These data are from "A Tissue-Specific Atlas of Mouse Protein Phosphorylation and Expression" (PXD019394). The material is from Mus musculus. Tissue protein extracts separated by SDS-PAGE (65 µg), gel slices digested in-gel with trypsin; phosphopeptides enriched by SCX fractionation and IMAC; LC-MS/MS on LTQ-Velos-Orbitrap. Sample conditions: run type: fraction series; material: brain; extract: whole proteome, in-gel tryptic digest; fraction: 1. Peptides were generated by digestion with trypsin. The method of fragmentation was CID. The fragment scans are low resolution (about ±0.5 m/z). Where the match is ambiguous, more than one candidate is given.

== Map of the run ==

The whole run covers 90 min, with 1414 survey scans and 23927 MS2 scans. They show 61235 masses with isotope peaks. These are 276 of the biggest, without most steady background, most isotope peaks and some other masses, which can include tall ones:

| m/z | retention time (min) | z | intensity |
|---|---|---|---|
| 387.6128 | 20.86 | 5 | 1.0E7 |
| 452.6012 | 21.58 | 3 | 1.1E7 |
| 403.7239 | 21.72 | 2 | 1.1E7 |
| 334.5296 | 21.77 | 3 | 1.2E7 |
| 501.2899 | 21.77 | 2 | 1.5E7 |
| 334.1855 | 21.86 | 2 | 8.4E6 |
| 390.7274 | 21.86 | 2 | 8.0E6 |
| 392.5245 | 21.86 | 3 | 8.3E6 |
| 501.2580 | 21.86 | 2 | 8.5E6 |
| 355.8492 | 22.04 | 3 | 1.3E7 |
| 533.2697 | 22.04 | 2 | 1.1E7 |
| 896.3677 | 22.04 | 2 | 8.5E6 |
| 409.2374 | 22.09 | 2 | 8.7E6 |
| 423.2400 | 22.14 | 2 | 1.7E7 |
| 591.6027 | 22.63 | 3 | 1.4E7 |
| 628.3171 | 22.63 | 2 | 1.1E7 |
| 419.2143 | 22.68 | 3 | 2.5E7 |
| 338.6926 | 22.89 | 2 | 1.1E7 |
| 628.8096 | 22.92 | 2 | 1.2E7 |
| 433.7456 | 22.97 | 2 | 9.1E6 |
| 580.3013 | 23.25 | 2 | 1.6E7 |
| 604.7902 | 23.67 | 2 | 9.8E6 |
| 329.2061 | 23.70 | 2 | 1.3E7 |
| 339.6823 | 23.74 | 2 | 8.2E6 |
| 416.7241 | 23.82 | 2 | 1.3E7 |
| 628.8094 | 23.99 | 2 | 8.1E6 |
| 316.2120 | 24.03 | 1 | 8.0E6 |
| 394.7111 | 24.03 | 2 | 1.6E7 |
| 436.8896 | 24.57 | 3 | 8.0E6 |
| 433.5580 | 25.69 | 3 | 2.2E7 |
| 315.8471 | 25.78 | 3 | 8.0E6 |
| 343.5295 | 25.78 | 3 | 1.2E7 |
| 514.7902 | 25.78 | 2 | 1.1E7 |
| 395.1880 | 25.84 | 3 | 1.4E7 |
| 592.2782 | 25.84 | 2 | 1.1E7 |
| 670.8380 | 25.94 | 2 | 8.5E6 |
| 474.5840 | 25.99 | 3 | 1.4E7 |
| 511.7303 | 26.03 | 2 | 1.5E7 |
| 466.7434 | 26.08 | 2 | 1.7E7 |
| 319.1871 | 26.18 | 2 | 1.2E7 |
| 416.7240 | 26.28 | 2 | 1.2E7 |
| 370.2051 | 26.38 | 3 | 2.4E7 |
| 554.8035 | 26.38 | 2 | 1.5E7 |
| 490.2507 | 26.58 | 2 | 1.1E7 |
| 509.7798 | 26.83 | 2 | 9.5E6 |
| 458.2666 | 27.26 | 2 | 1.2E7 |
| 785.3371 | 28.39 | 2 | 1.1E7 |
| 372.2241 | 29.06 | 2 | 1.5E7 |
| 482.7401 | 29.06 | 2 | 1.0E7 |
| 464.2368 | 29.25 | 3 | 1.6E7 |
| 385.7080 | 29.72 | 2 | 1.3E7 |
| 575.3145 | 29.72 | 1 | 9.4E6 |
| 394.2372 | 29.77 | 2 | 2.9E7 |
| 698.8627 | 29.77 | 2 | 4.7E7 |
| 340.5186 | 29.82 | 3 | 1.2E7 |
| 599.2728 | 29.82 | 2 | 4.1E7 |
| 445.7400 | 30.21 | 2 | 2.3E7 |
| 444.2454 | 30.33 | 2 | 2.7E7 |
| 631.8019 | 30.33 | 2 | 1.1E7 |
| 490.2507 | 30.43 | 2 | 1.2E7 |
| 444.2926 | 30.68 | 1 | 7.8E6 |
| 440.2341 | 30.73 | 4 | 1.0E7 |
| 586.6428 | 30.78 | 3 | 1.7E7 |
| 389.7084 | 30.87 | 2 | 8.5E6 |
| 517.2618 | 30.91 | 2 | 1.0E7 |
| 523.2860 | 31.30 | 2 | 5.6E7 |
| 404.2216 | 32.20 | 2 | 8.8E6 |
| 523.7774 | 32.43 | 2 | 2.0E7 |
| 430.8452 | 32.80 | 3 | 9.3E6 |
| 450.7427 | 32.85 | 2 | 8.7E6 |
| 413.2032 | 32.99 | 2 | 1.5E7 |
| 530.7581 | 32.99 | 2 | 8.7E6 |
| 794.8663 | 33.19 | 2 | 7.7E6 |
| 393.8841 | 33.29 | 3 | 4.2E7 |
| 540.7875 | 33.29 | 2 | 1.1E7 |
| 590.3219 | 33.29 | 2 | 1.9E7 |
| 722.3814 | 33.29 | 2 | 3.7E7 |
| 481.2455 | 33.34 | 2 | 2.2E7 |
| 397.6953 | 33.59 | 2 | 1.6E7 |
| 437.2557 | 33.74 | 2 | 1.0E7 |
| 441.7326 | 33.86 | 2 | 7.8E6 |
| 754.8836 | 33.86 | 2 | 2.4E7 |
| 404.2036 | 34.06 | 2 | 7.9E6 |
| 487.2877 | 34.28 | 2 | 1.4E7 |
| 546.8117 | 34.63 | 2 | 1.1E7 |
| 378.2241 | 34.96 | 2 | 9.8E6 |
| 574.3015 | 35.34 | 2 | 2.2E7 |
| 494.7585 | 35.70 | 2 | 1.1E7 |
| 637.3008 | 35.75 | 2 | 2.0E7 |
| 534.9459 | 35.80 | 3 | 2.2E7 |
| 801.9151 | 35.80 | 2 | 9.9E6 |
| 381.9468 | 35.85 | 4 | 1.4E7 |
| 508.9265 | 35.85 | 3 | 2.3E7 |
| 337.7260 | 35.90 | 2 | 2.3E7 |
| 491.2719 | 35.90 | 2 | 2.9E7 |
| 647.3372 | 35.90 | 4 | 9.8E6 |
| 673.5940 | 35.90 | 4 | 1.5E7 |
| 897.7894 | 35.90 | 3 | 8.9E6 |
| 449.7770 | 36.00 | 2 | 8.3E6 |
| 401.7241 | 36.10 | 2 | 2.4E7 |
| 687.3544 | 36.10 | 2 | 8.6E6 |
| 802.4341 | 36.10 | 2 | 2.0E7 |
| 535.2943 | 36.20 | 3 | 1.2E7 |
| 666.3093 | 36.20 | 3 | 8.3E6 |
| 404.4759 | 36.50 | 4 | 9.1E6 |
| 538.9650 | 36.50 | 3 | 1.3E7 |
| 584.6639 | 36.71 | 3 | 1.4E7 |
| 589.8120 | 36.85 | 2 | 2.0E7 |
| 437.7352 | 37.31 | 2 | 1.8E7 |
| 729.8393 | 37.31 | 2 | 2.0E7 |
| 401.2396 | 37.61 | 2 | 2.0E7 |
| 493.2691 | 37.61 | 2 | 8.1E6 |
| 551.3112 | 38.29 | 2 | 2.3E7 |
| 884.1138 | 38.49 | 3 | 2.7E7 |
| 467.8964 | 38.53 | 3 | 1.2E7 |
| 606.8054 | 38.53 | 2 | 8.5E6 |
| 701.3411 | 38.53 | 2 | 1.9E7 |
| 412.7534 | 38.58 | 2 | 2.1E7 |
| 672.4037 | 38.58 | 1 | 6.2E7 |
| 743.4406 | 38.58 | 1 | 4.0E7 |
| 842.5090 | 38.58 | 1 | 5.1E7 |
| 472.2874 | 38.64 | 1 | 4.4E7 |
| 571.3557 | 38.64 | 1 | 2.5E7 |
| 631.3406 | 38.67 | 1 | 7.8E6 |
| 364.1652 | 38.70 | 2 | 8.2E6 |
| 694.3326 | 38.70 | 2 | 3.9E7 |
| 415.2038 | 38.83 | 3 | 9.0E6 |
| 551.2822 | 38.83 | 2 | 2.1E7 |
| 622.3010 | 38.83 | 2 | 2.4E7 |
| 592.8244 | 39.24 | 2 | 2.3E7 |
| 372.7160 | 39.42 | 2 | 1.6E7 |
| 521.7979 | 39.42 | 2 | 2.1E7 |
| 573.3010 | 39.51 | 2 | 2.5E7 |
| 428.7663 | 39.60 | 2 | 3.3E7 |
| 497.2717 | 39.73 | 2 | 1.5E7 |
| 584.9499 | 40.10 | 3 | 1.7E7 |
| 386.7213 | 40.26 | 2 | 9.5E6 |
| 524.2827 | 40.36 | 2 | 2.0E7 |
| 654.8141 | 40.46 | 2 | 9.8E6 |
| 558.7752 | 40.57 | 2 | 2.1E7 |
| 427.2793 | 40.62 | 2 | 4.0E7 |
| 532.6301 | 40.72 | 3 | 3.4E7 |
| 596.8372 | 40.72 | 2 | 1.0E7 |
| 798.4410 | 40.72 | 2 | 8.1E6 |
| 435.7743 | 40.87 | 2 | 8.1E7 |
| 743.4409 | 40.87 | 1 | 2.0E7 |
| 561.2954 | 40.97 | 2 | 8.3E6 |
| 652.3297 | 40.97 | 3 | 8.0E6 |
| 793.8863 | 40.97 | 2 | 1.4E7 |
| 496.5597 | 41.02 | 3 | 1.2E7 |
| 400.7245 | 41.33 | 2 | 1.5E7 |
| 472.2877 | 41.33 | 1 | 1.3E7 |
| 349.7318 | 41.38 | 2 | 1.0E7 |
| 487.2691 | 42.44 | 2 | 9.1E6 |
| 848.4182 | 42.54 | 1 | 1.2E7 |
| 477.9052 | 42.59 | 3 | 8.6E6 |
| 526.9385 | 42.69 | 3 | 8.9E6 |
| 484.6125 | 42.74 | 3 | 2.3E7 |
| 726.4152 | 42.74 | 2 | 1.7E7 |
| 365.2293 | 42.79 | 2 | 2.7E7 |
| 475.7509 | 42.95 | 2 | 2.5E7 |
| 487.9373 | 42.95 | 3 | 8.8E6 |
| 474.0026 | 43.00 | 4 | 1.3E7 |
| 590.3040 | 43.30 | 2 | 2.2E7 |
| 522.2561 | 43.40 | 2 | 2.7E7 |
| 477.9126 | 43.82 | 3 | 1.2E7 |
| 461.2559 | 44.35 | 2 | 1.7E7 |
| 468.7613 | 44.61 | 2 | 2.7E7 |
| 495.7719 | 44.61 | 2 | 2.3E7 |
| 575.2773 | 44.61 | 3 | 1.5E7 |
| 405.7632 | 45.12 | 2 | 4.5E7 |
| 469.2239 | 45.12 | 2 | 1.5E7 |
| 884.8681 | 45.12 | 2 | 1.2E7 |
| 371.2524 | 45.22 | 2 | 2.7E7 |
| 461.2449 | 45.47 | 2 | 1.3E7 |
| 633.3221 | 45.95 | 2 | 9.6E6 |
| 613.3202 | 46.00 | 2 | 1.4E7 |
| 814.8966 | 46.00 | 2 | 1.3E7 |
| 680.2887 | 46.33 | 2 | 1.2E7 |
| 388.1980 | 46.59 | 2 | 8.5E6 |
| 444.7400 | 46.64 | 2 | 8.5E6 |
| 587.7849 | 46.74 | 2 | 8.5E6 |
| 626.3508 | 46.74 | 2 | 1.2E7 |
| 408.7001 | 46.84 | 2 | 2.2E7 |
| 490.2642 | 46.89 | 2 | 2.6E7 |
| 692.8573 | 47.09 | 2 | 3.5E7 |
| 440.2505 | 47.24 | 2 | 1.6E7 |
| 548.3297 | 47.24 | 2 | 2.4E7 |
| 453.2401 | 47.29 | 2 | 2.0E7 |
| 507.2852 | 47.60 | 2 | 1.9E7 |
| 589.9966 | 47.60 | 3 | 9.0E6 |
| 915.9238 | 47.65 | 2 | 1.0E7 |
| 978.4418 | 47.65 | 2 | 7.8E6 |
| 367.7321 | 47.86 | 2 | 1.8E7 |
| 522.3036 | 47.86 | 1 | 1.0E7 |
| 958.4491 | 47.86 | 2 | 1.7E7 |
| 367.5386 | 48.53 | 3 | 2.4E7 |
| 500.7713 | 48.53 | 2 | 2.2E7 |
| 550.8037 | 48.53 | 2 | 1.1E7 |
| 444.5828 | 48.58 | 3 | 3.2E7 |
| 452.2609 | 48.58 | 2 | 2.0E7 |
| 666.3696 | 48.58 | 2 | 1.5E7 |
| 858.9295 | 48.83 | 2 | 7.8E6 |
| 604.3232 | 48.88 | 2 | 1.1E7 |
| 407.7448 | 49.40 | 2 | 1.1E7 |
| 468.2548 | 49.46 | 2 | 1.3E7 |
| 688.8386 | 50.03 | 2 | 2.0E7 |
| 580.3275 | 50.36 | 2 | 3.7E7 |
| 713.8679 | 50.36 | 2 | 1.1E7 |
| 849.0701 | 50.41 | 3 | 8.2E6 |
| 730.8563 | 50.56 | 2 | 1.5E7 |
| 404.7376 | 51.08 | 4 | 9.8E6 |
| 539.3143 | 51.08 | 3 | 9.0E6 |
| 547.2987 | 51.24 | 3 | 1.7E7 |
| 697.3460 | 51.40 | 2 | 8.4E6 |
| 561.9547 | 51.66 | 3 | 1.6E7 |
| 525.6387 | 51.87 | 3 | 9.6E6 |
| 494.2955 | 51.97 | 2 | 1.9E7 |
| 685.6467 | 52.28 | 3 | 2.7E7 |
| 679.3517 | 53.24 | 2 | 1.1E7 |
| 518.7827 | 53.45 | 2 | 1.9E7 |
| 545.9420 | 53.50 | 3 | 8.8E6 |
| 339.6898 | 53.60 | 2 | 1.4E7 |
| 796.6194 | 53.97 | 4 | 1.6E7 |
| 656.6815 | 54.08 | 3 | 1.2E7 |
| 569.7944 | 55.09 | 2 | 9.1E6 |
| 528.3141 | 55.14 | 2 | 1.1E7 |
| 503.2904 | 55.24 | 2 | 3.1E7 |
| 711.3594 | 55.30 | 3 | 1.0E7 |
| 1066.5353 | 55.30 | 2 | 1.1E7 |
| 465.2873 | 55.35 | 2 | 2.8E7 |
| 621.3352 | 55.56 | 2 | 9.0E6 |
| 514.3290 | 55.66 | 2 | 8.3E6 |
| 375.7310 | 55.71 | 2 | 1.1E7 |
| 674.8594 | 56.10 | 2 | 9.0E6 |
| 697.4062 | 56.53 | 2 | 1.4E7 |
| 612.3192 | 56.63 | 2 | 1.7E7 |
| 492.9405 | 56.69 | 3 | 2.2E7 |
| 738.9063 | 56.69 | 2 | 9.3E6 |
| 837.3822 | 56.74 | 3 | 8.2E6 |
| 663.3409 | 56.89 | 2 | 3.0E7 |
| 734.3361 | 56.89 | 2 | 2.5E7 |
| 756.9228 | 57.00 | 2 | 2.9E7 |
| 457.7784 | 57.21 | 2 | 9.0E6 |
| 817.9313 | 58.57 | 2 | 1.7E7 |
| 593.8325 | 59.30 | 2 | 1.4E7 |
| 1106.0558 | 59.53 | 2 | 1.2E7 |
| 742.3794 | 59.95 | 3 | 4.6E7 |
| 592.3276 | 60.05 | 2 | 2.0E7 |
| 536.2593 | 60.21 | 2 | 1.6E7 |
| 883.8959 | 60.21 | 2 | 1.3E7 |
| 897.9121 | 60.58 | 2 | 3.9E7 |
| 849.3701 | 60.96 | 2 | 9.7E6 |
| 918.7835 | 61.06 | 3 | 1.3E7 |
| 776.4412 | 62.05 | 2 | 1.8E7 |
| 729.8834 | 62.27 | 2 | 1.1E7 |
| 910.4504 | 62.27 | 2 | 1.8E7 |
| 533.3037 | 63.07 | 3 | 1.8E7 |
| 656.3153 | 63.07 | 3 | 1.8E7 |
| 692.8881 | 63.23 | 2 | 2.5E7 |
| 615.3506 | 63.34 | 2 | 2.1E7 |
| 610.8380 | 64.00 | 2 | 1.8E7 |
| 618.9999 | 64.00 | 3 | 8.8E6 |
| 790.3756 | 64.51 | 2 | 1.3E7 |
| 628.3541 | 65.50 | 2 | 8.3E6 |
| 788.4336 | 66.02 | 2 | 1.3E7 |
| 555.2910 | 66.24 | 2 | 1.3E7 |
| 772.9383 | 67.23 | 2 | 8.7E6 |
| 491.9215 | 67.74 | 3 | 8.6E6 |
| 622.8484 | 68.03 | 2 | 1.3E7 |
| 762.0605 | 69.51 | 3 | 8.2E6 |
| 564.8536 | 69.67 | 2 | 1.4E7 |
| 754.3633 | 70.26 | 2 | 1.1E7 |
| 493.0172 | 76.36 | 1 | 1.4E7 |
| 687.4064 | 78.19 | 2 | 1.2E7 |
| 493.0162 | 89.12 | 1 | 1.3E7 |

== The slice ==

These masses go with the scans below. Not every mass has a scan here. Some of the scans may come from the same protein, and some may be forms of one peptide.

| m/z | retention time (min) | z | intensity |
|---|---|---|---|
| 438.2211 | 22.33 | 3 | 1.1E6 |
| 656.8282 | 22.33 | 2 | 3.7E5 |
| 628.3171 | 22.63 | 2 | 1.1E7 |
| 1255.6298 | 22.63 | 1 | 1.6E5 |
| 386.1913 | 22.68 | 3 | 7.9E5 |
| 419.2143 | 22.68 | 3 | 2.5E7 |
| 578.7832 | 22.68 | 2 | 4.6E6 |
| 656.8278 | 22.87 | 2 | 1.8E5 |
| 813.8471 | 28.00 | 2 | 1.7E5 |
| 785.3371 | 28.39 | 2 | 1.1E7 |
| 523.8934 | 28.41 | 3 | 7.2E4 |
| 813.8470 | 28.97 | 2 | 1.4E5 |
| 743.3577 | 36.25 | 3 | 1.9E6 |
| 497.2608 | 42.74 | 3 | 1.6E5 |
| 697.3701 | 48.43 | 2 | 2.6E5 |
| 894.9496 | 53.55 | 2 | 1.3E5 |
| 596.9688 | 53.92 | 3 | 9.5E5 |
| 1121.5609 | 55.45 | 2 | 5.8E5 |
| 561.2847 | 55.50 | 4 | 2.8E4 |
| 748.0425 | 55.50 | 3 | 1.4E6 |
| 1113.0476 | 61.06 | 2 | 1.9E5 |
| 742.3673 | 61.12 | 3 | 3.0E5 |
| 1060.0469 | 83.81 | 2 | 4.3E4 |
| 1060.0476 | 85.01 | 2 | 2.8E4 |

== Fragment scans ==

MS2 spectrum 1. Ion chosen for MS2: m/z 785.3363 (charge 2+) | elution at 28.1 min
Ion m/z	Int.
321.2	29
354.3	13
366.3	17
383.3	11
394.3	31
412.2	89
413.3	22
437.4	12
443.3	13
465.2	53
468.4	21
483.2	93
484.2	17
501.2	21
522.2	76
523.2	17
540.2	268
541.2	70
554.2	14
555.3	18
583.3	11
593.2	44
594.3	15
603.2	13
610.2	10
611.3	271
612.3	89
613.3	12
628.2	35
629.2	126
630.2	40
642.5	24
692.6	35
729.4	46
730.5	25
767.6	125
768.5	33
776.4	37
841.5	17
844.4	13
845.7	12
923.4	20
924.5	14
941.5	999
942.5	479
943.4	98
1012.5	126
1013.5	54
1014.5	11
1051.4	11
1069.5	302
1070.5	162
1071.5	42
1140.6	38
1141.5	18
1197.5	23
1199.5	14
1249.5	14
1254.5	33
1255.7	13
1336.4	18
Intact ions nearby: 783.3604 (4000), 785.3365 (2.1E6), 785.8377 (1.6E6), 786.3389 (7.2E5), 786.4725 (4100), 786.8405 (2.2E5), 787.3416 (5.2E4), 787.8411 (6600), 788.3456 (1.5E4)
Best hit: EGEGGAGAPDSSSFSSK
Match confidence: high
Protein: Microtubule-associated protein 1A (Map1a, Q9QYR6)
Assignments: 321.2 -> y3, 468.4 -> y4, 555.3 -> y5, 642.5 -> y6, 729.4 -> y7, 941.5 -> y9, 1012.5 -> y10, 1069.5 -> y11, 1140.6 -> y12, 1197.5 -> y13, 1254.5 -> y14, 692.6 -> y15++, 501.2 -> b6, 629.2 -> b8, 412.2 -> b5-H2O, 483.2 -> b6-H2O, 540.2 -> b7-H2O, 611.3 -> b8-H2O, 776.4 -> p-H2O++, 413.3 -> b5-H2O iso1, 484.2 -> b6-H2O iso1, 612.3 -> b8-H2O iso1, 630.2 -> b8 iso1, 730.5 -> y7 iso1, 942.5 -> y9 iso1, 1013.5 -> y10 iso1, 1070.5 -> y11 iso1, 1141.5 -> y12 iso1, 1255.7 -> y14 iso1

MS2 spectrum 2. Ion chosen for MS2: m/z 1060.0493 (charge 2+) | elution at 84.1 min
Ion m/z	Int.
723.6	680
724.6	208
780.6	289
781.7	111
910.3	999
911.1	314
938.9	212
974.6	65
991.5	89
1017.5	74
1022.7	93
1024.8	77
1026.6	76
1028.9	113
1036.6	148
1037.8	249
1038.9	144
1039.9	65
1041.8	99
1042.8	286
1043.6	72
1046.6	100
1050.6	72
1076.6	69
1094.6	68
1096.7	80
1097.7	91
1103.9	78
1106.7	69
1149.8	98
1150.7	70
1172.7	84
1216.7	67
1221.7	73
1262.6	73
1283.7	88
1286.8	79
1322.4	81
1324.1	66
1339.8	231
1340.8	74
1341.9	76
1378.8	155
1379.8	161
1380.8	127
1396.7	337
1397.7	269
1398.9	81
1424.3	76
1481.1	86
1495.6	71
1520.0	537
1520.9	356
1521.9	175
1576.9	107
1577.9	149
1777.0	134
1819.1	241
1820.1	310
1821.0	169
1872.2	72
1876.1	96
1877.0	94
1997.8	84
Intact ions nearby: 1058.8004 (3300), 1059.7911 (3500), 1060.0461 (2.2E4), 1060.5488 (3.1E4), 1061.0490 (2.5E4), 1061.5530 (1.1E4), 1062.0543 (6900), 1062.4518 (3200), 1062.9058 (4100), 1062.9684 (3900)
Best hit: (+57.02)-NEPTTPSWLAEIPPWVPK
Match confidence: medium
Lower-ranked matches: NE(+57.02)PTTPSWLAEIPPWVPK - very low
Protein: Microtubule-associated protein 1A (Map1a, Q9QYR6)
Assignments under the best match: 723.6 -> y6, 1036.6 -> y9, 1149.8 -> y10, 1520.0 -> y13, 1819.1 -> y16, 910.3 -> y16++, 974.6 -> y17++, 1283.7 -> b11, 1396.7 -> b12, 1777.0 -> b15, 1876.1 -> b16, 1378.8 -> b12-H2O, 1379.8 -> b12-NH3, 724.6 -> y6 iso1, 1150.7 -> y10 iso1, 1380.8 -> b12-NH3 iso1, 1397.7 -> b12 iso1, 1520.9 -> y13 iso1, 1820.1 -> y16 iso1, 1877.0 -> b16 iso1

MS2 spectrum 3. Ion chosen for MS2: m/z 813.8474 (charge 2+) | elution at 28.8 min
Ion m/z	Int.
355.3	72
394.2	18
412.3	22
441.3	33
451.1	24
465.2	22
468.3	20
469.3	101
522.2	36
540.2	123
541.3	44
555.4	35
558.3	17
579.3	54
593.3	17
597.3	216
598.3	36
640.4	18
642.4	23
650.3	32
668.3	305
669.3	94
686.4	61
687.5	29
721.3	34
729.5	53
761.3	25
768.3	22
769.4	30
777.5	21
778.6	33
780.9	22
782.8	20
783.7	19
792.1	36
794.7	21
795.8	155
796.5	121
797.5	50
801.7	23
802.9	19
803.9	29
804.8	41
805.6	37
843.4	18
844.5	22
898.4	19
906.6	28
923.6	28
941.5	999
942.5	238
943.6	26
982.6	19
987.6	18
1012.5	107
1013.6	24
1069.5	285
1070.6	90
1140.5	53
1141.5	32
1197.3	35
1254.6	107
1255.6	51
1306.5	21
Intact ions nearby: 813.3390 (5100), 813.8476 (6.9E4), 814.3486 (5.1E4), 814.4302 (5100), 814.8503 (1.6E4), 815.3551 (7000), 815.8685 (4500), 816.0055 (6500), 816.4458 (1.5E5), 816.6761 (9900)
Best hit: EGE(+57.02)GGAGAPDSSSFSSK
Match confidence: very low
Lower-ranked matches: E(+57.02)GEGGAGAPDSSSFSSK - very low
Protein: Microtubule-associated protein 1A (Map1a, Q9QYR6), if the peptide is right
Assignments under the best match: 468.3 -> y4, 555.4 -> y5, 642.4 -> y6, 729.5 -> y7, 844.5 -> y8, 941.5 -> y9, 1012.5 -> y10, 1069.5 -> y11, 1140.5 -> y12, 1254.6 -> y14, 558.3 -> b6, 686.4 -> b8, 898.4 -> b10, 1306.5 -> b14, 923.6 -> y9-H2O, 355.3 -> b3-H2O, 412.3 -> b4-H2O, 469.3 -> b5-H2O, 540.2 -> b6-H2O, 597.3 -> b7-H2O, 668.3 -> b8-H2O, 541.3 -> b6-H2O iso1, 669.3 -> b8-H2O iso1, 687.5 -> b8 iso1, 942.5 -> y9 iso1, 1013.6 -> y10 iso1, 1070.6 -> y11 iso1, 1255.6 -> y14 iso1

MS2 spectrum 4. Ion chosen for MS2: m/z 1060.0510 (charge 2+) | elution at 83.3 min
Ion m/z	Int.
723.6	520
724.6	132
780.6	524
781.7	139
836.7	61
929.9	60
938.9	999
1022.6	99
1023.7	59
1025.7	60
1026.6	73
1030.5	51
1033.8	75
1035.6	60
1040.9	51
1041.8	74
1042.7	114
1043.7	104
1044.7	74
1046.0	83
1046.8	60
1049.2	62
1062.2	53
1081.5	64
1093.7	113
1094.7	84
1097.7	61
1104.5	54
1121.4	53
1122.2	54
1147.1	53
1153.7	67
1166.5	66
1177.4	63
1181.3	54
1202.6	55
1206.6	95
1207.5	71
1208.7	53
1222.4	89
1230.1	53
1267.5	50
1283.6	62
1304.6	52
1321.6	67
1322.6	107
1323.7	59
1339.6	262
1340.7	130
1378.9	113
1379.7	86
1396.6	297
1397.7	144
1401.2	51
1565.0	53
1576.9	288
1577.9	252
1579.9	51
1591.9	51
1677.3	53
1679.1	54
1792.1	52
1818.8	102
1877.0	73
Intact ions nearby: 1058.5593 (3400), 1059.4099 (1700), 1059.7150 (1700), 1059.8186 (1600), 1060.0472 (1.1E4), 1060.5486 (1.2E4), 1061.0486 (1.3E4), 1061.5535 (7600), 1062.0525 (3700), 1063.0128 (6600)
Best hit: NEPTTPSWLAE(+57.02)IPPWVPK
Match confidence: very low
Protein: Microtubule-associated protein 1A (Map1a, Q9QYR6), if the peptide is right
Assignments: 723.6 -> y6, 836.7 -> y7, 1022.6 -> y8, 1093.7 -> y9, 1206.6 -> y10, 1576.9 -> y13, 938.9 -> y16++, 1026.6 -> b9, 1097.7 -> b10, 1283.6 -> b11, 1396.6 -> b12, 724.6 -> y6 iso1, 1023.7 -> y8 iso1, 1094.7 -> y9 iso1, 1207.5 -> y10 iso1, 1397.7 -> b12 iso1, 1577.9 -> y13 iso1

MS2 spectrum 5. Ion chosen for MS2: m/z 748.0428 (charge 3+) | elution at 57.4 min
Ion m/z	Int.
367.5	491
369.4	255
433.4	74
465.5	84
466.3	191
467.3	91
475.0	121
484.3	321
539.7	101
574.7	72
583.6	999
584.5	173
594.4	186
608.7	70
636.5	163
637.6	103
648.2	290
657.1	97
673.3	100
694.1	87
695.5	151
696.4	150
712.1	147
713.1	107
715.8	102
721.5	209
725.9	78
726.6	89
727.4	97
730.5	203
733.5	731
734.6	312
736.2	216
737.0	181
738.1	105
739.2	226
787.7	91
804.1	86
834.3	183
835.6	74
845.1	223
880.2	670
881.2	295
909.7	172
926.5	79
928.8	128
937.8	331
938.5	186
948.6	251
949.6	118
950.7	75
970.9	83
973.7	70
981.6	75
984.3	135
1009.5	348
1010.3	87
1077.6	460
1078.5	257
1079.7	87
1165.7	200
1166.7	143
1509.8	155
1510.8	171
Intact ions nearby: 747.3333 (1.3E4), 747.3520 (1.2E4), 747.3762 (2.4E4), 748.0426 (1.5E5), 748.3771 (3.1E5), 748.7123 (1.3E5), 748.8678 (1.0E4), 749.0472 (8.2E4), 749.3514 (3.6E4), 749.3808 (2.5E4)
Best hit: QEPEPGPNVEPSFTPPAVPPR
Match confidence: fairly high
Protein: Microtubule-associated protein 1A (Map1a, Q9QYR6)
Assignments: 369.4 -> y3, 636.5 -> y6, 733.5 -> y7, 367.5 -> y7++, 981.6 -> y9, 1165.7 -> y11, 583.6 -> y11++, 648.2 -> y12++, 880.2 -> y17++, 484.3 -> b4, 948.6 -> b9, 475.0 -> b9++, 1077.6 -> b10, 539.7 -> b10++, 1509.8 -> b14, 804.1 -> b15++, 937.8 -> b18++, 984.3 -> y19-H2O++, 734.6 -> y7 iso1, 949.6 -> b9 iso1, 1078.5 -> b10 iso1, 1166.7 -> y11 iso1, 1510.8 -> b14 iso1

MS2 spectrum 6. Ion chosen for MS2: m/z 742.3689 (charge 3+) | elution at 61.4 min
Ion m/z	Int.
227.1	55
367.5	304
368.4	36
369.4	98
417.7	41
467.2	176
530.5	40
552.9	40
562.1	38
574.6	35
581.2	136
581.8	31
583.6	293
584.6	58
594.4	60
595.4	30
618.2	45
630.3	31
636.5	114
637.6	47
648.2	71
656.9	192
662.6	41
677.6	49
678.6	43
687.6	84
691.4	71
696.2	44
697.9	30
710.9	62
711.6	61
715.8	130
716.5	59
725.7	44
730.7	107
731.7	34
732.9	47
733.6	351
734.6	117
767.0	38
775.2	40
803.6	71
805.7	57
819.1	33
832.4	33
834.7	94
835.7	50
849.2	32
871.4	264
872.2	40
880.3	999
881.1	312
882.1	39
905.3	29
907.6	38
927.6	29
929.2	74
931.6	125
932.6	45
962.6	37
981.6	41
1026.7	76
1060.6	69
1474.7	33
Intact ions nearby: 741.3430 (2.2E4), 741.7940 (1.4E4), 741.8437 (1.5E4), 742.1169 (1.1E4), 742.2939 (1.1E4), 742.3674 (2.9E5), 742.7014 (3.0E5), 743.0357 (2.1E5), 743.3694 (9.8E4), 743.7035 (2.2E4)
Relative to scan 5, this peptide measures about 17.02 Da lighter. Recurring here: scan 5's y3, y6, y7, y7++, y9, y11++, y12++ and y17++. Moved by the same mass, divided by the ion's charge: that scan's b4 to 467.2, b9 to 931.6, b10 to 1060.6, b18++ to 929.2.
Best hit: (-17.03)-QEPEPGPNVEPSFTPPAVPPR
Match confidence: fairly high
Protein: Microtubule-associated protein 1A (Map1a, Q9QYR6)
Assignments: 369.4 -> y3, 636.5 -> y6, 733.6 -> y7, 367.5 -> y7++, 834.7 -> y8, 981.6 -> y9, 583.6 -> y11++, 648.2 -> y12++, 880.3 -> y17++, 467.2 -> b4, 832.4 -> b8, 931.6 -> b9, 1060.6 -> b10, 929.2 -> b18++, 716.5 -> y7-NH3, 687.6 -> b13-H2O++, 637.6 -> y6 iso1, 734.6 -> y7 iso1, 835.7 -> y8 iso1, 932.6 -> b9 iso1

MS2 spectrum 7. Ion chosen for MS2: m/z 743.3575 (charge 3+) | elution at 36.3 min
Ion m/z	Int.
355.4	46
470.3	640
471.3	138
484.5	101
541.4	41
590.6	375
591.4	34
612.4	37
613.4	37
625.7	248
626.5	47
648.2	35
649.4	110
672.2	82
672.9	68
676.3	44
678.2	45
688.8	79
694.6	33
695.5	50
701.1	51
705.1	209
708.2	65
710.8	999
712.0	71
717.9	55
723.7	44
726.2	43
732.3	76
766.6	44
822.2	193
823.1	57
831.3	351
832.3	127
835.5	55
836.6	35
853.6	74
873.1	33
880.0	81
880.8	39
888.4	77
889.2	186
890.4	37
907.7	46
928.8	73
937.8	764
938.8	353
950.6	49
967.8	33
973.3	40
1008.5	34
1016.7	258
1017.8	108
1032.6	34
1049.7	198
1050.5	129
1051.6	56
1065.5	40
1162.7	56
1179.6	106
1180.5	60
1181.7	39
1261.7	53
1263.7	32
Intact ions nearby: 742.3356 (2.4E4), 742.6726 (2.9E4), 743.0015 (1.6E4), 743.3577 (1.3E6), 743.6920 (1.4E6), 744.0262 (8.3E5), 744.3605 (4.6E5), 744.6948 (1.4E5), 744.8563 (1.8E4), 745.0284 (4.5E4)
Best hit: VPSAPGQESPVPDTKST(+79.97)PPTR
Match confidence: low
Lower-ranked matches: VPSAPGQESPVPDTKS(+79.97)TPPTR - low; VPSAPGQESPVPDT(+79.97)KSTPPTR - very low
Protein: Microtubule-associated protein 1A (Map1a, Q9QYR6)
Assignments under the best match: 470.3 -> y4, 484.5 -> y8++, 1179.6 -> y10, 590.6 -> y10++, 889.2 -> y16++, 937.8 -> y17++, 625.7 -> y17+++, 973.3 -> y18++, 649.4 -> y18+++, 1016.7 -> y19++, 766.6 -> b8, 853.6 -> b9, 1049.7 -> b11, 1261.7 -> b13, 835.5 -> b9-H2O, 831.3 -> b17-H3PO4++, 710.8 -> p-H3PO4+++, 471.3 -> y4 iso1, 836.6 -> b9-H2O iso1, 1050.5 -> b11 iso1, 1180.5 -> y10 iso1

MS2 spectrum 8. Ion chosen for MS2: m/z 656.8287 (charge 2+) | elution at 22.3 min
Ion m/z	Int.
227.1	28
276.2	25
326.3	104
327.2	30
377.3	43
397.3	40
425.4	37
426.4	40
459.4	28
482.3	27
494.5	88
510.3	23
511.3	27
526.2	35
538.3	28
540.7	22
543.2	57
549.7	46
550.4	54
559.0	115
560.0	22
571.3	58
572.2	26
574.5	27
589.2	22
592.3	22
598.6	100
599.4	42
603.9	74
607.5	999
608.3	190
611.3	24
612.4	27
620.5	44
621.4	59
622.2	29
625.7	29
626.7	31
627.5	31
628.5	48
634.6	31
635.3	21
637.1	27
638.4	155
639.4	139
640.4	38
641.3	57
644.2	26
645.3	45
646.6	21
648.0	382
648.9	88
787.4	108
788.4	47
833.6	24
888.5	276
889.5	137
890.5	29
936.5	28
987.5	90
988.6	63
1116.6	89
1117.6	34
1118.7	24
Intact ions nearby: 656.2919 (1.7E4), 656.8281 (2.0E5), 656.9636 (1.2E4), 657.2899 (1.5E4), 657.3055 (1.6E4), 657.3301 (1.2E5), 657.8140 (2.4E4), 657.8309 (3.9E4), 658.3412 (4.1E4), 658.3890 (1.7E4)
Best hit: VPEVTESH(+57.02)TTR
Match confidence: fairly high
Protein: Microtubule-associated protein 1A (Map1a, Q9QYR6)
Assignments: 276.2 -> y2, 377.3 -> y3, 571.3 -> y4, 787.4 -> y6, 888.5 -> y7, 987.5 -> y8, 494.5 -> y8++, 1116.6 -> y9, 559.0 -> y9++, 607.5 -> y10++, 326.3 -> b3, 425.4 -> b4, 936.5 -> b8, 598.6 -> y10-H2O++, 638.4 -> b6-NH3, 397.3 -> a4, 648.0 -> p-H2O++, 572.2 -> y4 iso1, 788.4 -> y6 iso1, 889.5 -> y7 iso1, 988.6 -> y8 iso1, 1117.6 -> y9 iso1

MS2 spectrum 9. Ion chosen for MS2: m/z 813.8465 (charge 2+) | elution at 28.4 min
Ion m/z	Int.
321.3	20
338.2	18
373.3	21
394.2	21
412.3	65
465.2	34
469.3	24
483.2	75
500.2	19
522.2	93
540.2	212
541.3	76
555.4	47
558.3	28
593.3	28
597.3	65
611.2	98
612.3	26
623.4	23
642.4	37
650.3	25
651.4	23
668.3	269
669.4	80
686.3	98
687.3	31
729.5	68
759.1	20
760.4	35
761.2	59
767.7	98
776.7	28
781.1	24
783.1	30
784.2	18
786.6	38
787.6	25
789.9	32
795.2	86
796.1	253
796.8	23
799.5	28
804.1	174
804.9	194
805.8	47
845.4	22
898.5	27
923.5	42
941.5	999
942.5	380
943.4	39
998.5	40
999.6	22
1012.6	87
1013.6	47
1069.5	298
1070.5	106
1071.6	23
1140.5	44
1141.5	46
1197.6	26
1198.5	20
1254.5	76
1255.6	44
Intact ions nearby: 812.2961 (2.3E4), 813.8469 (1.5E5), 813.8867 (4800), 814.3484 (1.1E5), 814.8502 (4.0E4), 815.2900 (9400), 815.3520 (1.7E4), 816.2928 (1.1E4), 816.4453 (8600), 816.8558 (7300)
Best hit: E(+57.02)GEGGAGAPDSSSFSSK
Match confidence: very low
Lower-ranked matches: EGE(+57.02)GGAGAPDSSSFSSK - very low; (+57.02)-EGEGGAGAPDSSSFSSK - very low
Protein: Microtubule-associated protein 1A (Map1a, Q9QYR6), if the peptide is right
Assignments under the best match: 321.3 -> y3, 555.4 -> y5, 642.4 -> y6, 729.5 -> y7, 941.5 -> y9, 1012.6 -> y10, 1069.5 -> y11, 1140.5 -> y12, 1197.6 -> y13, 1254.5 -> y14, 373.3 -> b3, 558.3 -> b6, 686.3 -> b8, 898.5 -> b10, 923.5 -> y9-H2O, 412.3 -> b4-H2O, 469.3 -> b5-H2O, 540.2 -> b6-H2O, 597.3 -> b7-H2O, 668.3 -> b8-H2O, 1141.5 -> b13-H2O, 804.9 -> p-H2O++, 541.3 -> b6-H2O iso1, 669.4 -> b8-H2O iso1, 687.3 -> b8 iso1, 942.5 -> y9 iso1, 1013.6 -> y10 iso1, 1070.5 -> y11 iso1, 1198.5 -> y13 iso1, 1255.6 -> y14 iso1

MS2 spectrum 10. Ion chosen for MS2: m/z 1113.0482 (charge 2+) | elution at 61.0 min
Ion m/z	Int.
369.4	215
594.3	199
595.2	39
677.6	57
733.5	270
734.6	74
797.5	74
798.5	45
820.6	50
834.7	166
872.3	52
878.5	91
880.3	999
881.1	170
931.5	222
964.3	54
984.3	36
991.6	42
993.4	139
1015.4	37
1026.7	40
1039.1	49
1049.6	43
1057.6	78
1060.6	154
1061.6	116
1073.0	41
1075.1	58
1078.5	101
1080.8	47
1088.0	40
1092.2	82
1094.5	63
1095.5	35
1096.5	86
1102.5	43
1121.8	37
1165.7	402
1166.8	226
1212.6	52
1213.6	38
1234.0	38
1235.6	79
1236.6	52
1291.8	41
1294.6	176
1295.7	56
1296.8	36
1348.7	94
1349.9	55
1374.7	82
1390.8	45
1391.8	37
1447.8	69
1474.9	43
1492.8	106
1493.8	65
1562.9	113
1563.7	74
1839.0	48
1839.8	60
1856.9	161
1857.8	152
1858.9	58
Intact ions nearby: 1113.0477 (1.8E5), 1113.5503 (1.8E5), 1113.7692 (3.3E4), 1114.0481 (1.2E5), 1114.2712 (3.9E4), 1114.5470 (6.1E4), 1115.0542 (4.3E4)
The same neutral mass as scan 6, in a different charge state and at about the same time. Recurring here: scan 6's b9, b10, y3, y7, y8 and y17++.
Best hit: (-17.03)-QEPEPGPNVEPSFTPPAVPPR
Match confidence: fairly high
Protein: Microtubule-associated protein 1A (Map1a, Q9QYR6)
Assignments: 369.4 -> y3, 733.5 -> y7, 834.7 -> y8, 1165.7 -> y11, 1294.6 -> y12, 880.3 -> y17++, 993.4 -> y19++, 1057.6 -> y20++, 931.5 -> b9, 1060.6 -> b10, 1492.8 -> b14, 1856.9 -> b18, 1374.7 -> b13-NH3, 1839.0 -> b18-H2O, 1839.8 -> b18-NH3, 734.6 -> y7 iso1, 1061.6 -> b10 iso1, 1166.8 -> y11 iso1, 1295.7 -> y12 iso1, 1493.8 -> b14 iso1, 1857.8 -> b18 iso1

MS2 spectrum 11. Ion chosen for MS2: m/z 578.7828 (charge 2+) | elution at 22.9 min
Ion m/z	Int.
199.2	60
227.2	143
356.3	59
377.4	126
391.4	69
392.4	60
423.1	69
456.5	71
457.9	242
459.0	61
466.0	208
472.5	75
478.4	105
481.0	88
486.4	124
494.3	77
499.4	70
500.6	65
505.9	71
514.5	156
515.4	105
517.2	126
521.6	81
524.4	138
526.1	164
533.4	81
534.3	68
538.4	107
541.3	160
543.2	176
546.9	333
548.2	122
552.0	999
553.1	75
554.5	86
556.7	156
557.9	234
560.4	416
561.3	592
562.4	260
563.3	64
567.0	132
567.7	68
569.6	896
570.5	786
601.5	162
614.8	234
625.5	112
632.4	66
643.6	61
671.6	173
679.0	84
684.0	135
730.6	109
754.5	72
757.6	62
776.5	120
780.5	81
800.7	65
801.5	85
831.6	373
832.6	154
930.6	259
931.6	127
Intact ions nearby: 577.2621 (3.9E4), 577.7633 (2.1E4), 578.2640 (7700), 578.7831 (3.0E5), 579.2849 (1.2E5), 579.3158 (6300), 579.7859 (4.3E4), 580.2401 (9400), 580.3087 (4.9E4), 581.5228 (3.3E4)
Against scan 8, the neutral mass is about 156.09 Da lighter. Recurring here: scan 8's y3. Moved by the same mass: scan 8's b8 to 780.5 (b7 here), y8 to 831.6 (y7 here).
Best hit: PEVTESHTTR
Match confidence: high
Protein: Microtubule-associated protein 1A (Map1a, Q9QYR6)
Assignments: 377.4 -> y3, 514.5 -> y4, 601.5 -> y5, 730.6 -> y6, 831.6 -> y7, 930.6 -> y8, 466.0 -> y8++, 227.2 -> b2, 643.6 -> b6, 780.5 -> b7, 538.4 -> b5-H2O, 199.2 -> a2, 569.6 -> p-H2O++, 832.6 -> y7 iso1, 931.6 -> y8 iso1

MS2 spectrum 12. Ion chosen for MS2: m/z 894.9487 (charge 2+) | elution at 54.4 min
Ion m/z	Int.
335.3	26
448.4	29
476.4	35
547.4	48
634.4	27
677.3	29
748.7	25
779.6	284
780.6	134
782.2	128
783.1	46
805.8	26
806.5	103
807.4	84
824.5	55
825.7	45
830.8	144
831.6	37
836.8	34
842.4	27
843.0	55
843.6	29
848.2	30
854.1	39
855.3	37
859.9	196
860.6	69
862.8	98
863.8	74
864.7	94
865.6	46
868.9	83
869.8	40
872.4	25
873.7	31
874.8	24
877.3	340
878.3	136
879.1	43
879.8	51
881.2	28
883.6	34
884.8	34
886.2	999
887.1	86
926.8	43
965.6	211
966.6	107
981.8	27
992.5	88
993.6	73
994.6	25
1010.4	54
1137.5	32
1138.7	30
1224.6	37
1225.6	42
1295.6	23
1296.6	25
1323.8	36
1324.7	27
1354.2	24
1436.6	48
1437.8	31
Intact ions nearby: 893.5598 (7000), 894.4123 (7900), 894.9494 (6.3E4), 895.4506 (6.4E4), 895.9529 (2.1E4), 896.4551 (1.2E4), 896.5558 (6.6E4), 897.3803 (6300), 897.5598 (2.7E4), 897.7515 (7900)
Best hit: EPPLGASGDWPPHLSTK
Match confidence: high
Protein: Microtubule-associated protein 1A (Map1a, Q9QYR6)
Assignments: 335.3 -> y3, 448.4 -> y4, 779.6 -> y7, 965.6 -> y8, 1137.5 -> y10, 1224.6 -> y11, 1295.6 -> y12, 782.2 -> y15++, 830.8 -> y16++, 824.5 -> b9, 1010.4 -> b10, 476.4 -> b5-H2O, 547.4 -> b6-H2O, 634.4 -> b7-H2O, 806.5 -> b9-H2O, 992.5 -> b10-H2O, 1323.8 -> b13-H2O, 886.2 -> p-H2O++, 780.6 -> y7 iso1, 966.6 -> y8 iso1, 1324.7 -> b13-H2O iso1

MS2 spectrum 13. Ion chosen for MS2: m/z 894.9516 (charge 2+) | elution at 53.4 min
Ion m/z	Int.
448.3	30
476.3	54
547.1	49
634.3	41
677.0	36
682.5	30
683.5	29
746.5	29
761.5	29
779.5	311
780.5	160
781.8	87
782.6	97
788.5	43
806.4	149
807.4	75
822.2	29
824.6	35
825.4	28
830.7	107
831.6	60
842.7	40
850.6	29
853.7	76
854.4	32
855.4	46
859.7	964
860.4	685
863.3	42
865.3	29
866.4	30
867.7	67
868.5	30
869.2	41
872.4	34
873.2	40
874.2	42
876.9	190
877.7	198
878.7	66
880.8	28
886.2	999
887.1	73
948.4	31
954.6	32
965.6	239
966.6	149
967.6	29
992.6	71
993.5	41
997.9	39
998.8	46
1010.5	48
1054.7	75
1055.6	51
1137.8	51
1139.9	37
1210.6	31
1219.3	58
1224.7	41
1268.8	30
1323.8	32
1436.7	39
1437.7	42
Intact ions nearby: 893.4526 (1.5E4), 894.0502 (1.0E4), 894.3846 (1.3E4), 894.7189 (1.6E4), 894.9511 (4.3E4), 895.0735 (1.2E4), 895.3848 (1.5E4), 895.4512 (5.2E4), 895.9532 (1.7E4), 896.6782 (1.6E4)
Same precursor as scan 12. Recurring here: scan 12's b9, b10, y4, y7, y8, y11 and y16++.
Best hit: EPPLGASGDWPPHLSTK
Match confidence: high
Protein: Microtubule-associated protein 1A (Map1a, Q9QYR6)
Assignments: 448.3 -> y4, 682.5 -> y6, 779.5 -> y7, 965.6 -> y8, 1224.7 -> y11, 830.7 -> y16++, 824.6 -> b9, 1010.5 -> b10, 761.5 -> y7-H2O, 476.3 -> b5-H2O, 634.3 -> b7-H2O, 806.4 -> b9-H2O, 992.6 -> b10-H2O, 1436.7 -> b14-H2O, 886.2 -> p-H2O++, 780.5 -> y7 iso1, 807.4 -> b9-H2O iso1, 966.6 -> y8 iso1, 993.5 -> b10-H2O iso1

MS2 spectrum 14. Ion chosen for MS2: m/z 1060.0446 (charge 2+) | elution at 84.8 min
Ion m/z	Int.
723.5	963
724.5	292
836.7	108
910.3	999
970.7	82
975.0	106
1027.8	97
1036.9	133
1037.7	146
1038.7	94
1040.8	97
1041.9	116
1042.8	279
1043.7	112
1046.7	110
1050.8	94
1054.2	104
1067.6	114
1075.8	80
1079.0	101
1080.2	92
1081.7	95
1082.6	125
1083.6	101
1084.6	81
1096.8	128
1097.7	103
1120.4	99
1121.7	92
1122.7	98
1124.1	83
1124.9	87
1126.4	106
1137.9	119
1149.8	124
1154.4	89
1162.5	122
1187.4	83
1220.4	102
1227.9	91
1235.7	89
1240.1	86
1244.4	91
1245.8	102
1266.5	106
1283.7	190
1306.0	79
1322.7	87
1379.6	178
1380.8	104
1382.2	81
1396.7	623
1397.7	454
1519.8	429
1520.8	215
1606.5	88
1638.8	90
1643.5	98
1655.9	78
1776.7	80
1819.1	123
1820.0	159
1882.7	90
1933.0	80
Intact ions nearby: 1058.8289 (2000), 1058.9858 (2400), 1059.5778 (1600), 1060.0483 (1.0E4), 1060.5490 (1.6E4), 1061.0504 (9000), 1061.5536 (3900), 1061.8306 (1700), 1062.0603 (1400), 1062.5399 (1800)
Best hit: (+57.02)-NEPTTPSWLAEIPPWVPK
Match confidence: medium
Lower-ranked matches: NE(+57.02)PTTPSWLAEIPPWVPK - very low
Protein: Microtubule-associated protein 1A (Map1a, Q9QYR6)
Assignments under the best match: 723.5 -> y6, 836.7 -> y7, 1036.9 -> y9, 1149.8 -> y10, 1519.8 -> y13, 1819.1 -> y16, 910.3 -> y16++, 975.0 -> y17++, 970.7 -> b8, 1283.7 -> b11, 1396.7 -> b12, 1776.7 -> b15, 724.5 -> y6 iso1, 1397.7 -> b12 iso1, 1520.8 -> y13 iso1, 1820.0 -> y16 iso1

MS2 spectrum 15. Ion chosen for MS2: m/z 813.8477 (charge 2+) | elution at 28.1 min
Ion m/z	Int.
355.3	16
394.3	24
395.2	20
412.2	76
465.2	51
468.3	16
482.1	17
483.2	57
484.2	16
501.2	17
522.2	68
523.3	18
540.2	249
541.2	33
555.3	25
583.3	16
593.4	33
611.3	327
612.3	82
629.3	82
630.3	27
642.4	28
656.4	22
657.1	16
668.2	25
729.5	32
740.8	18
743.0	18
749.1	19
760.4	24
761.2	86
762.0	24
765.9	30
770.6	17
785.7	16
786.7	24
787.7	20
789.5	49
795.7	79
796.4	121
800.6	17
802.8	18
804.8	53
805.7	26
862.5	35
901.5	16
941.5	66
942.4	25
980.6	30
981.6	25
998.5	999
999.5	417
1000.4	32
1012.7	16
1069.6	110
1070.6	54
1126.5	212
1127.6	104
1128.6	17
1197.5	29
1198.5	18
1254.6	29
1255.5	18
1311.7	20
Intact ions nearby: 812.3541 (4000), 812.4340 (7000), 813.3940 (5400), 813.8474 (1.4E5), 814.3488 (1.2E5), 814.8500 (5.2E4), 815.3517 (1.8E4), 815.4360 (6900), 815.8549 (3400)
Against scan 1, the neutral mass is about 57.02 Da heavier. The peaks in common include that scan's b8, y5, y6 and y7. Moved by the same mass: that scan's y9 to 998.5, y10 to 1069.6, y11 to 1126.5, y12 to 1197.5, y13 to 1254.6.
Best hit: EGEGGAGAPD(+57.02)SSSFSSK
Match confidence: medium
Protein: Microtubule-associated protein 1A (Map1a, Q9QYR6), if the peptide is right
Assignments: 555.3 -> y5, 642.4 -> y6, 729.5 -> y7, 998.5 -> y9, 1069.6 -> y10, 1126.5 -> y11, 1197.5 -> y12, 1254.6 -> y13, 1311.7 -> y14, 656.4 -> y14++, 629.3 -> b8, 980.6 -> y9-H2O, 412.2 -> b5-H2O, 483.2 -> b6-H2O, 540.2 -> b7-H2O, 611.3 -> b8-H2O, 484.2 -> b6-H2O iso1, 541.2 -> b7-H2O iso1, 612.3 -> b8-H2O iso1, 630.3 -> b8 iso1, 999.5 -> y9 iso1, 1070.6 -> y10 iso1, 1127.6 -> y11 iso1, 1198.5 -> y12 iso1, 1255.5 -> y13 iso1

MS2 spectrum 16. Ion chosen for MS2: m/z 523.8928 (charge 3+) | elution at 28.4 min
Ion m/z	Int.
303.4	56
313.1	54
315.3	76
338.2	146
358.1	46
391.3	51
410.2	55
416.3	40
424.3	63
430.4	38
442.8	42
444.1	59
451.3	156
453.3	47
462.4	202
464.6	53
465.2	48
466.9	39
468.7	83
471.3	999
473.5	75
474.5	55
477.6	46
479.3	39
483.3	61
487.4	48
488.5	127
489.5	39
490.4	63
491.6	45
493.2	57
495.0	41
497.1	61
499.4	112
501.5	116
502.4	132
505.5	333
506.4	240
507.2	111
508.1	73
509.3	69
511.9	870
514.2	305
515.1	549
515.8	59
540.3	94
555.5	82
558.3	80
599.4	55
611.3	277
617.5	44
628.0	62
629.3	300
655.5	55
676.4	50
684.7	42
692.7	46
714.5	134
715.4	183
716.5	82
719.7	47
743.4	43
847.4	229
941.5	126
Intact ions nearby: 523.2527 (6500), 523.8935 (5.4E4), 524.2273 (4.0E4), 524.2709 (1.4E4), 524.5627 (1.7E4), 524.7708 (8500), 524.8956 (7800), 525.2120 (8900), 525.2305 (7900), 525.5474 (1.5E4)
Same neutral mass as scan 1, in a different charge state and at about the same time. Shared peaks include scan 1's b6, b8, y5 and y9.
Best hit: EGEGGAGAPDSSSFSSK
Match confidence: high
Protein: Microtubule-associated protein 1A (Map1a, Q9QYR6)
Assignments: 555.5 -> y5, 941.5 -> y9, 471.3 -> y9++, 599.4 -> y13++, 628.0 -> y14++, 430.4 -> b5, 501.5 -> b6, 558.3 -> b7, 629.3 -> b8, 451.3 -> y4-NH3, 462.4 -> y9-H2O++, 483.3 -> b6-H2O, 540.3 -> b7-H2O, 611.3 -> b8-H2O, 499.4 -> b12-H2O++

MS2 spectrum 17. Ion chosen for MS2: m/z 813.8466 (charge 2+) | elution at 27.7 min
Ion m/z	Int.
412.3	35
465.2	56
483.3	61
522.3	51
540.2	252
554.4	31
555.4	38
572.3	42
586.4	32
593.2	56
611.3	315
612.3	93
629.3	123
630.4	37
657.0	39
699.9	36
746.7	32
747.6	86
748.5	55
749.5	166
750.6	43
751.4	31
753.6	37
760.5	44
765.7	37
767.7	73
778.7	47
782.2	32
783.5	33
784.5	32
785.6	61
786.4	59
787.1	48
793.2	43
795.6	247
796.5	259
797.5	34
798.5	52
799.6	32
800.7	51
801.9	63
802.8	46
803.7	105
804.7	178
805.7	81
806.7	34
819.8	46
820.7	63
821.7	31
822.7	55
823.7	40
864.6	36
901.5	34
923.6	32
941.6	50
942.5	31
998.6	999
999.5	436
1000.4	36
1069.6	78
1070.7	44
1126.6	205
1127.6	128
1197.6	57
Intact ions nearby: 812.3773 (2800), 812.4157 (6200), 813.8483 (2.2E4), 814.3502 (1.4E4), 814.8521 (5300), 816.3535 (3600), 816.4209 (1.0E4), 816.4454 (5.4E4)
Best hit: unknown

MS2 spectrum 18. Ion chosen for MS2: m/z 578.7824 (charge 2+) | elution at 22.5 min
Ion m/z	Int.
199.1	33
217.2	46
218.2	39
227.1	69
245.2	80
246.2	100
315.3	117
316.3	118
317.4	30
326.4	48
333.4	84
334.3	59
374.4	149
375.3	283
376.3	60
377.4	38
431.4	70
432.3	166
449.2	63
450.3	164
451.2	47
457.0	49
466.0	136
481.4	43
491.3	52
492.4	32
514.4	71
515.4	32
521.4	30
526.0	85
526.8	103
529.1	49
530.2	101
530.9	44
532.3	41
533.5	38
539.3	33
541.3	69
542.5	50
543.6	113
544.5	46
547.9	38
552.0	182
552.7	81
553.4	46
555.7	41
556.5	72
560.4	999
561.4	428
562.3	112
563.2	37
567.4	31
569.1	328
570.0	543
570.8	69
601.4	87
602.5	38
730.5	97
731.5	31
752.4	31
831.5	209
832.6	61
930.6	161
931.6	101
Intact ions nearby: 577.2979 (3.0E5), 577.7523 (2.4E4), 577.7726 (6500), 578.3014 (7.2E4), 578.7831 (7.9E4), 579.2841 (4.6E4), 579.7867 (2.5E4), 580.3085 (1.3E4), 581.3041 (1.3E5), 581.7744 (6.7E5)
The same precursor as scan 11 and at about the same time. The peaks in common include scan 11's b2, y4, y5, y6, y7, y8 and y8++.
Best hit: PEVTESHTTR
Match confidence: high
Protein: Microtubule-associated protein 1A (Map1a, Q9QYR6)
Assignments: 514.4 -> y4, 601.4 -> y5, 730.5 -> y6, 831.5 -> y7, 930.6 -> y8, 466.0 -> y8++, 227.1 -> b2, 326.4 -> b3, 556.5 -> b5, 199.1 -> a2, 570.0 -> p-H2O++, 515.4 -> y4 iso1, 602.5 -> y5 iso1, 731.5 -> y6 iso1, 832.6 -> y7 iso1, 931.6 -> y8 iso1

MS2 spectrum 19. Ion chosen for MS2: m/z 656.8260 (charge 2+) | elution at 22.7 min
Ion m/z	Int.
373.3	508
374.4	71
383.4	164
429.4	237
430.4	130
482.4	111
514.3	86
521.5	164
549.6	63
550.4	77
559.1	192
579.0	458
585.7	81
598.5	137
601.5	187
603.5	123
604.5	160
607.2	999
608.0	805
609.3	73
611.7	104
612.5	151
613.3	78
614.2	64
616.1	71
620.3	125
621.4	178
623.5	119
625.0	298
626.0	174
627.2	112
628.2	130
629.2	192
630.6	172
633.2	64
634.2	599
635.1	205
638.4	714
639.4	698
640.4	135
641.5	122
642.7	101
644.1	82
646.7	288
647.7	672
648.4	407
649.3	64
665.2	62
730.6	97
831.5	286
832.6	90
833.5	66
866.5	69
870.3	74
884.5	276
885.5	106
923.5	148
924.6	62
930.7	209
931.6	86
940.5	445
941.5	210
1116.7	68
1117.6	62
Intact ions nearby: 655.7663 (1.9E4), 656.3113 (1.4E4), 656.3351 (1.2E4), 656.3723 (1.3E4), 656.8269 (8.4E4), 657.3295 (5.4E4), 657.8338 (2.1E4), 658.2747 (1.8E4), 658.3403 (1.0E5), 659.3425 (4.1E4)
Best hit: not identified

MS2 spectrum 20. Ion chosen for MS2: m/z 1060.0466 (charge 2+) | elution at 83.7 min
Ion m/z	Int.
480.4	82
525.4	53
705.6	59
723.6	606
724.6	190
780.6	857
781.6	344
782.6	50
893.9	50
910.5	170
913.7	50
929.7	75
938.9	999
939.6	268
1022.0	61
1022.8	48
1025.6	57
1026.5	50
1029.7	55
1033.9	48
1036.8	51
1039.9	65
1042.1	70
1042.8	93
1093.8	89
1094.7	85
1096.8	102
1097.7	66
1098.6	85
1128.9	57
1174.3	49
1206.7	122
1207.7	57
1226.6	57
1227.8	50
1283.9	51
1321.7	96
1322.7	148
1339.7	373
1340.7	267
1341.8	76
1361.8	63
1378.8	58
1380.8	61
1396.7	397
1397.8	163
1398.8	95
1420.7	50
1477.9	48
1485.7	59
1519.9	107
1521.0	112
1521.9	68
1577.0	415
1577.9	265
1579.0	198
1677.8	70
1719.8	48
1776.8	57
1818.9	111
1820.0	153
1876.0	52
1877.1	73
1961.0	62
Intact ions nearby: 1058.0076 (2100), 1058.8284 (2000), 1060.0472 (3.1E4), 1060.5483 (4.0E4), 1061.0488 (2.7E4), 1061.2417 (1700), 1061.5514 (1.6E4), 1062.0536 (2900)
Best hit: NEPTTPSWLAEIPPWVPK(+57.02)
Match confidence: low
Protein: Microtubule-associated protein 1A (Map1a, Q9QYR6), if the peptide is right
Assignments: 780.6 -> y6, 1022.8 -> y8, 1093.8 -> y9, 1206.7 -> y10, 1577.0 -> y13, 1677.8 -> y14, 1876.0 -> y16, 938.9 -> y16++, 913.7 -> b8, 1226.6 -> b11, 1339.7 -> b12, 1719.8 -> b15, 1818.9 -> b16, 929.7 -> y16-H2O++, 525.4 -> b5-H2O, 1321.7 -> b12-H2O, 1322.7 -> b12-NH3, 781.6 -> y6 iso1, 1207.7 -> y10 iso1, 1227.8 -> b11 iso1, 1340.7 -> b12 iso1, 1577.9 -> y13 iso1, 1820.0 -> b16 iso1, 1877.1 -> y16 iso1

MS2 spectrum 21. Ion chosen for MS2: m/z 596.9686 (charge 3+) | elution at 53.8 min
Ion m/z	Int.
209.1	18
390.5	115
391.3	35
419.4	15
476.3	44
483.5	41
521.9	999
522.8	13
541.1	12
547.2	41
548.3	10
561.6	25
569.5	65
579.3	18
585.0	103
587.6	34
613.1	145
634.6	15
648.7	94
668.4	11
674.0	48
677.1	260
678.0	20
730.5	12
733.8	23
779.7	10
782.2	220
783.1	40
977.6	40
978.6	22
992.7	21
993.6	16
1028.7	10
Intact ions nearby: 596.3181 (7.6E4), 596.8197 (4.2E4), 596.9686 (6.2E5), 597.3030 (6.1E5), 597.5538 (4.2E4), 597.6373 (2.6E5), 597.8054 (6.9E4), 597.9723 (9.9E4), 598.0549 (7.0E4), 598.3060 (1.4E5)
Best hit: EPPLGASGDWPPHLSTK
Match confidence: high
Protein: Microtubule-associated protein 1A (Map1a, Q9QYR6)
Assignments: 585.0 -> y5, 390.5 -> y7++, 569.5 -> y10++, 613.1 -> y11++, 648.7 -> y12++, 677.1 -> y13++, 733.8 -> y14++, 782.2 -> y15++, 521.9 -> y15+++, 476.3 -> b5-H2O, 547.2 -> b6-H2O, 548.3 -> b6-H2O iso1

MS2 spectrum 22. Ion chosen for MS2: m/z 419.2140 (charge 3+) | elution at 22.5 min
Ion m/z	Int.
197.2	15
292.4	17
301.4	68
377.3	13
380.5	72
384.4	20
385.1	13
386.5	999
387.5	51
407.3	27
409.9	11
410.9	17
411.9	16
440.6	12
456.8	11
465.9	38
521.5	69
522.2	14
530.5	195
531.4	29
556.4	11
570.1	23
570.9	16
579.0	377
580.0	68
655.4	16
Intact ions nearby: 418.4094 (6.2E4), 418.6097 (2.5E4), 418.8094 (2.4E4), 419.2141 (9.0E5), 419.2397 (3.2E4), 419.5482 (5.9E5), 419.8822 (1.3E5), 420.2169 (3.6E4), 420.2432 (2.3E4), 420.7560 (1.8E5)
Relative to scan 8, the neutral mass is about 57.02 Da lighter. Shifted by that mass, divided by the ion's charge: that scan's y8++ to 465.9, y9++ to 530.5, y10++ to 579.0.
Best hit: VPEVTESHTTR
Match confidence: high
Protein: Microtubule-associated protein 1A (Map1a, Q9QYR6)
Assignments: 301.4 -> y5++, 465.9 -> y8++, 530.5 -> y9++, 579.0 -> y10++, 386.5 -> y10+++, 521.5 -> y9-H2O++

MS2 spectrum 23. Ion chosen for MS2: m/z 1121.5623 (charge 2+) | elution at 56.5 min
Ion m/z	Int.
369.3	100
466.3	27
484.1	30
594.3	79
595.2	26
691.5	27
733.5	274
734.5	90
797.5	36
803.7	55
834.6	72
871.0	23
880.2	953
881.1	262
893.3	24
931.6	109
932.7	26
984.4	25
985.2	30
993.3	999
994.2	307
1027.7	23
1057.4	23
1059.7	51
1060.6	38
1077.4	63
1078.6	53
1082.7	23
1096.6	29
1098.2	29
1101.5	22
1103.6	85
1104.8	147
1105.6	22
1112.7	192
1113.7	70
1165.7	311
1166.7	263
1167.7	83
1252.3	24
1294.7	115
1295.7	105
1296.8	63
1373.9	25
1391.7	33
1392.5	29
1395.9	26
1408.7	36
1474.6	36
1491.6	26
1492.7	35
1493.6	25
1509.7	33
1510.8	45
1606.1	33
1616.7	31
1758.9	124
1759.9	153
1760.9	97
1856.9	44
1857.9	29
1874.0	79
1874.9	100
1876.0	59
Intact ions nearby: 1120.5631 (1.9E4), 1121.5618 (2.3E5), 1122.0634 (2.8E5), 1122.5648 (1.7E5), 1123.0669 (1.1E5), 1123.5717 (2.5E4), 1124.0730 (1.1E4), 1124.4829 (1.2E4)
Same neutral mass as scan 5, at another charge. The peaks in common include that scan's b4, b10, b14, y3, y7, y11 and y17++.
Best hit: QEPEPGPNVEPSFTPPAVPPR
Match confidence: fairly high
Protein: Microtubule-associated protein 1A (Map1a, Q9QYR6)
Assignments: 369.3 -> y3, 733.5 -> y7, 834.6 -> y8, 1165.7 -> y11, 1294.7 -> y12, 1758.9 -> y17, 880.2 -> y17++, 993.3 -> y19++, 484.1 -> b4, 1077.4 -> b10, 1408.7 -> b13, 1509.7 -> b14, 1874.0 -> b18, 871.0 -> y17-H2O++, 466.3 -> b4-H2O, 931.6 -> b9-NH3, 1391.7 -> b13-NH3, 1492.7 -> b14-NH3, 1856.9 -> b18-NH3, 1112.7 -> p-H2O++, 734.5 -> y7 iso1, 932.7 -> b9-NH3 iso1, 1078.6 -> b10 iso1, 1166.7 -> y11 iso1, 1295.7 -> y12 iso1, 1493.6 -> b14-NH3 iso1, 1759.9 -> y17 iso1, 1857.9 -> b18-NH3 iso1, 1874.9 -> b18 iso1

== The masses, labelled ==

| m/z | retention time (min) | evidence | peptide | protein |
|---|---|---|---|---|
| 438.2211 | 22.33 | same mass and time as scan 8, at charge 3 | VPEVTESH(+57.02)TTR | Map1a |
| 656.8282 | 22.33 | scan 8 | VPEVTESH(+57.02)TTR | Map1a |
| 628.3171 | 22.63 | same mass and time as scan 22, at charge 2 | VPEVTESHTTR | Map1a |
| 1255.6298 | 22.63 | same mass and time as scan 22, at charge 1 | VPEVTESHTTR | Map1a |
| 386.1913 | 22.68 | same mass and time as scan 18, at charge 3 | PEVTESHTTR | Map1a |
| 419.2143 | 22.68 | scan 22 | VPEVTESHTTR | Map1a |
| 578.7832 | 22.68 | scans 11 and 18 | PEVTESHTTR | Map1a |
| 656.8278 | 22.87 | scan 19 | not assigned | - |
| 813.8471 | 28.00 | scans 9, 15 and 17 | EGEGGAGAPD(+57.02)SSSFSSK (uncertain) | Map1a, if the peptide is right |
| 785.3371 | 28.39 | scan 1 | EGEGGAGAPDSSSFSSK | Map1a |
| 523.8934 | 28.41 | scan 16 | EGEGGAGAPDSSSFSSK | Map1a |
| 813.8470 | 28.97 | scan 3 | EGE(+57.02)GGAGAPDSSSFSSK (only a guess) | Map1a, if the peptide is right |
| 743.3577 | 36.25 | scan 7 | VPSAPGQESPVPDTKST(+79.97)PPTR (site uncertain) | Map1a |
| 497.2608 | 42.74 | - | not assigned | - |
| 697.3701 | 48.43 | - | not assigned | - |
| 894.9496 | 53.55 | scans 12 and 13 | EPPLGASGDWPPHLSTK | Map1a |
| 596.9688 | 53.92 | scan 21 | EPPLGASGDWPPHLSTK | Map1a |
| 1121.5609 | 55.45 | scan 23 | QEPEPGPNVEPSFTPPAVPPR | Map1a |
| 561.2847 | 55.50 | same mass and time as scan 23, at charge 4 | QEPEPGPNVEPSFTPPAVPPR | Map1a |
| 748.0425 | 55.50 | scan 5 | QEPEPGPNVEPSFTPPAVPPR | Map1a |
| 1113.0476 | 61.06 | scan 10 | (-17.03)-QEPEPGPNVEPSFTPPAVPPR | Map1a |
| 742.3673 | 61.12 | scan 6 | (-17.03)-QEPEPGPNVEPSFTPPAVPPR | Map1a |
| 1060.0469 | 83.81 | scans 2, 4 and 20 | (+57.02)-NEPTTPSWLAEIPPWVPK (site uncertain) | Map1a |
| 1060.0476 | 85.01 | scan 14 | (+57.02)-NEPTTPSWLAEIPPWVPK (site uncertain) | Map1a |

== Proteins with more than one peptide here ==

- Scans 1, 2, 5, 6, 7, 8, 10, 11, 12, 13, 14, 16, 18, 21, 22 and 23: 7 peptides of Microtubule-associated protein 1A (Map1a, Q9QYR6). These scans cover residues 1781-1819, 1888-1915, 1958-1974 and 2018-2038 of its 2776 residues. Scans 3, 4, 9, 15 and 20 may belong here too.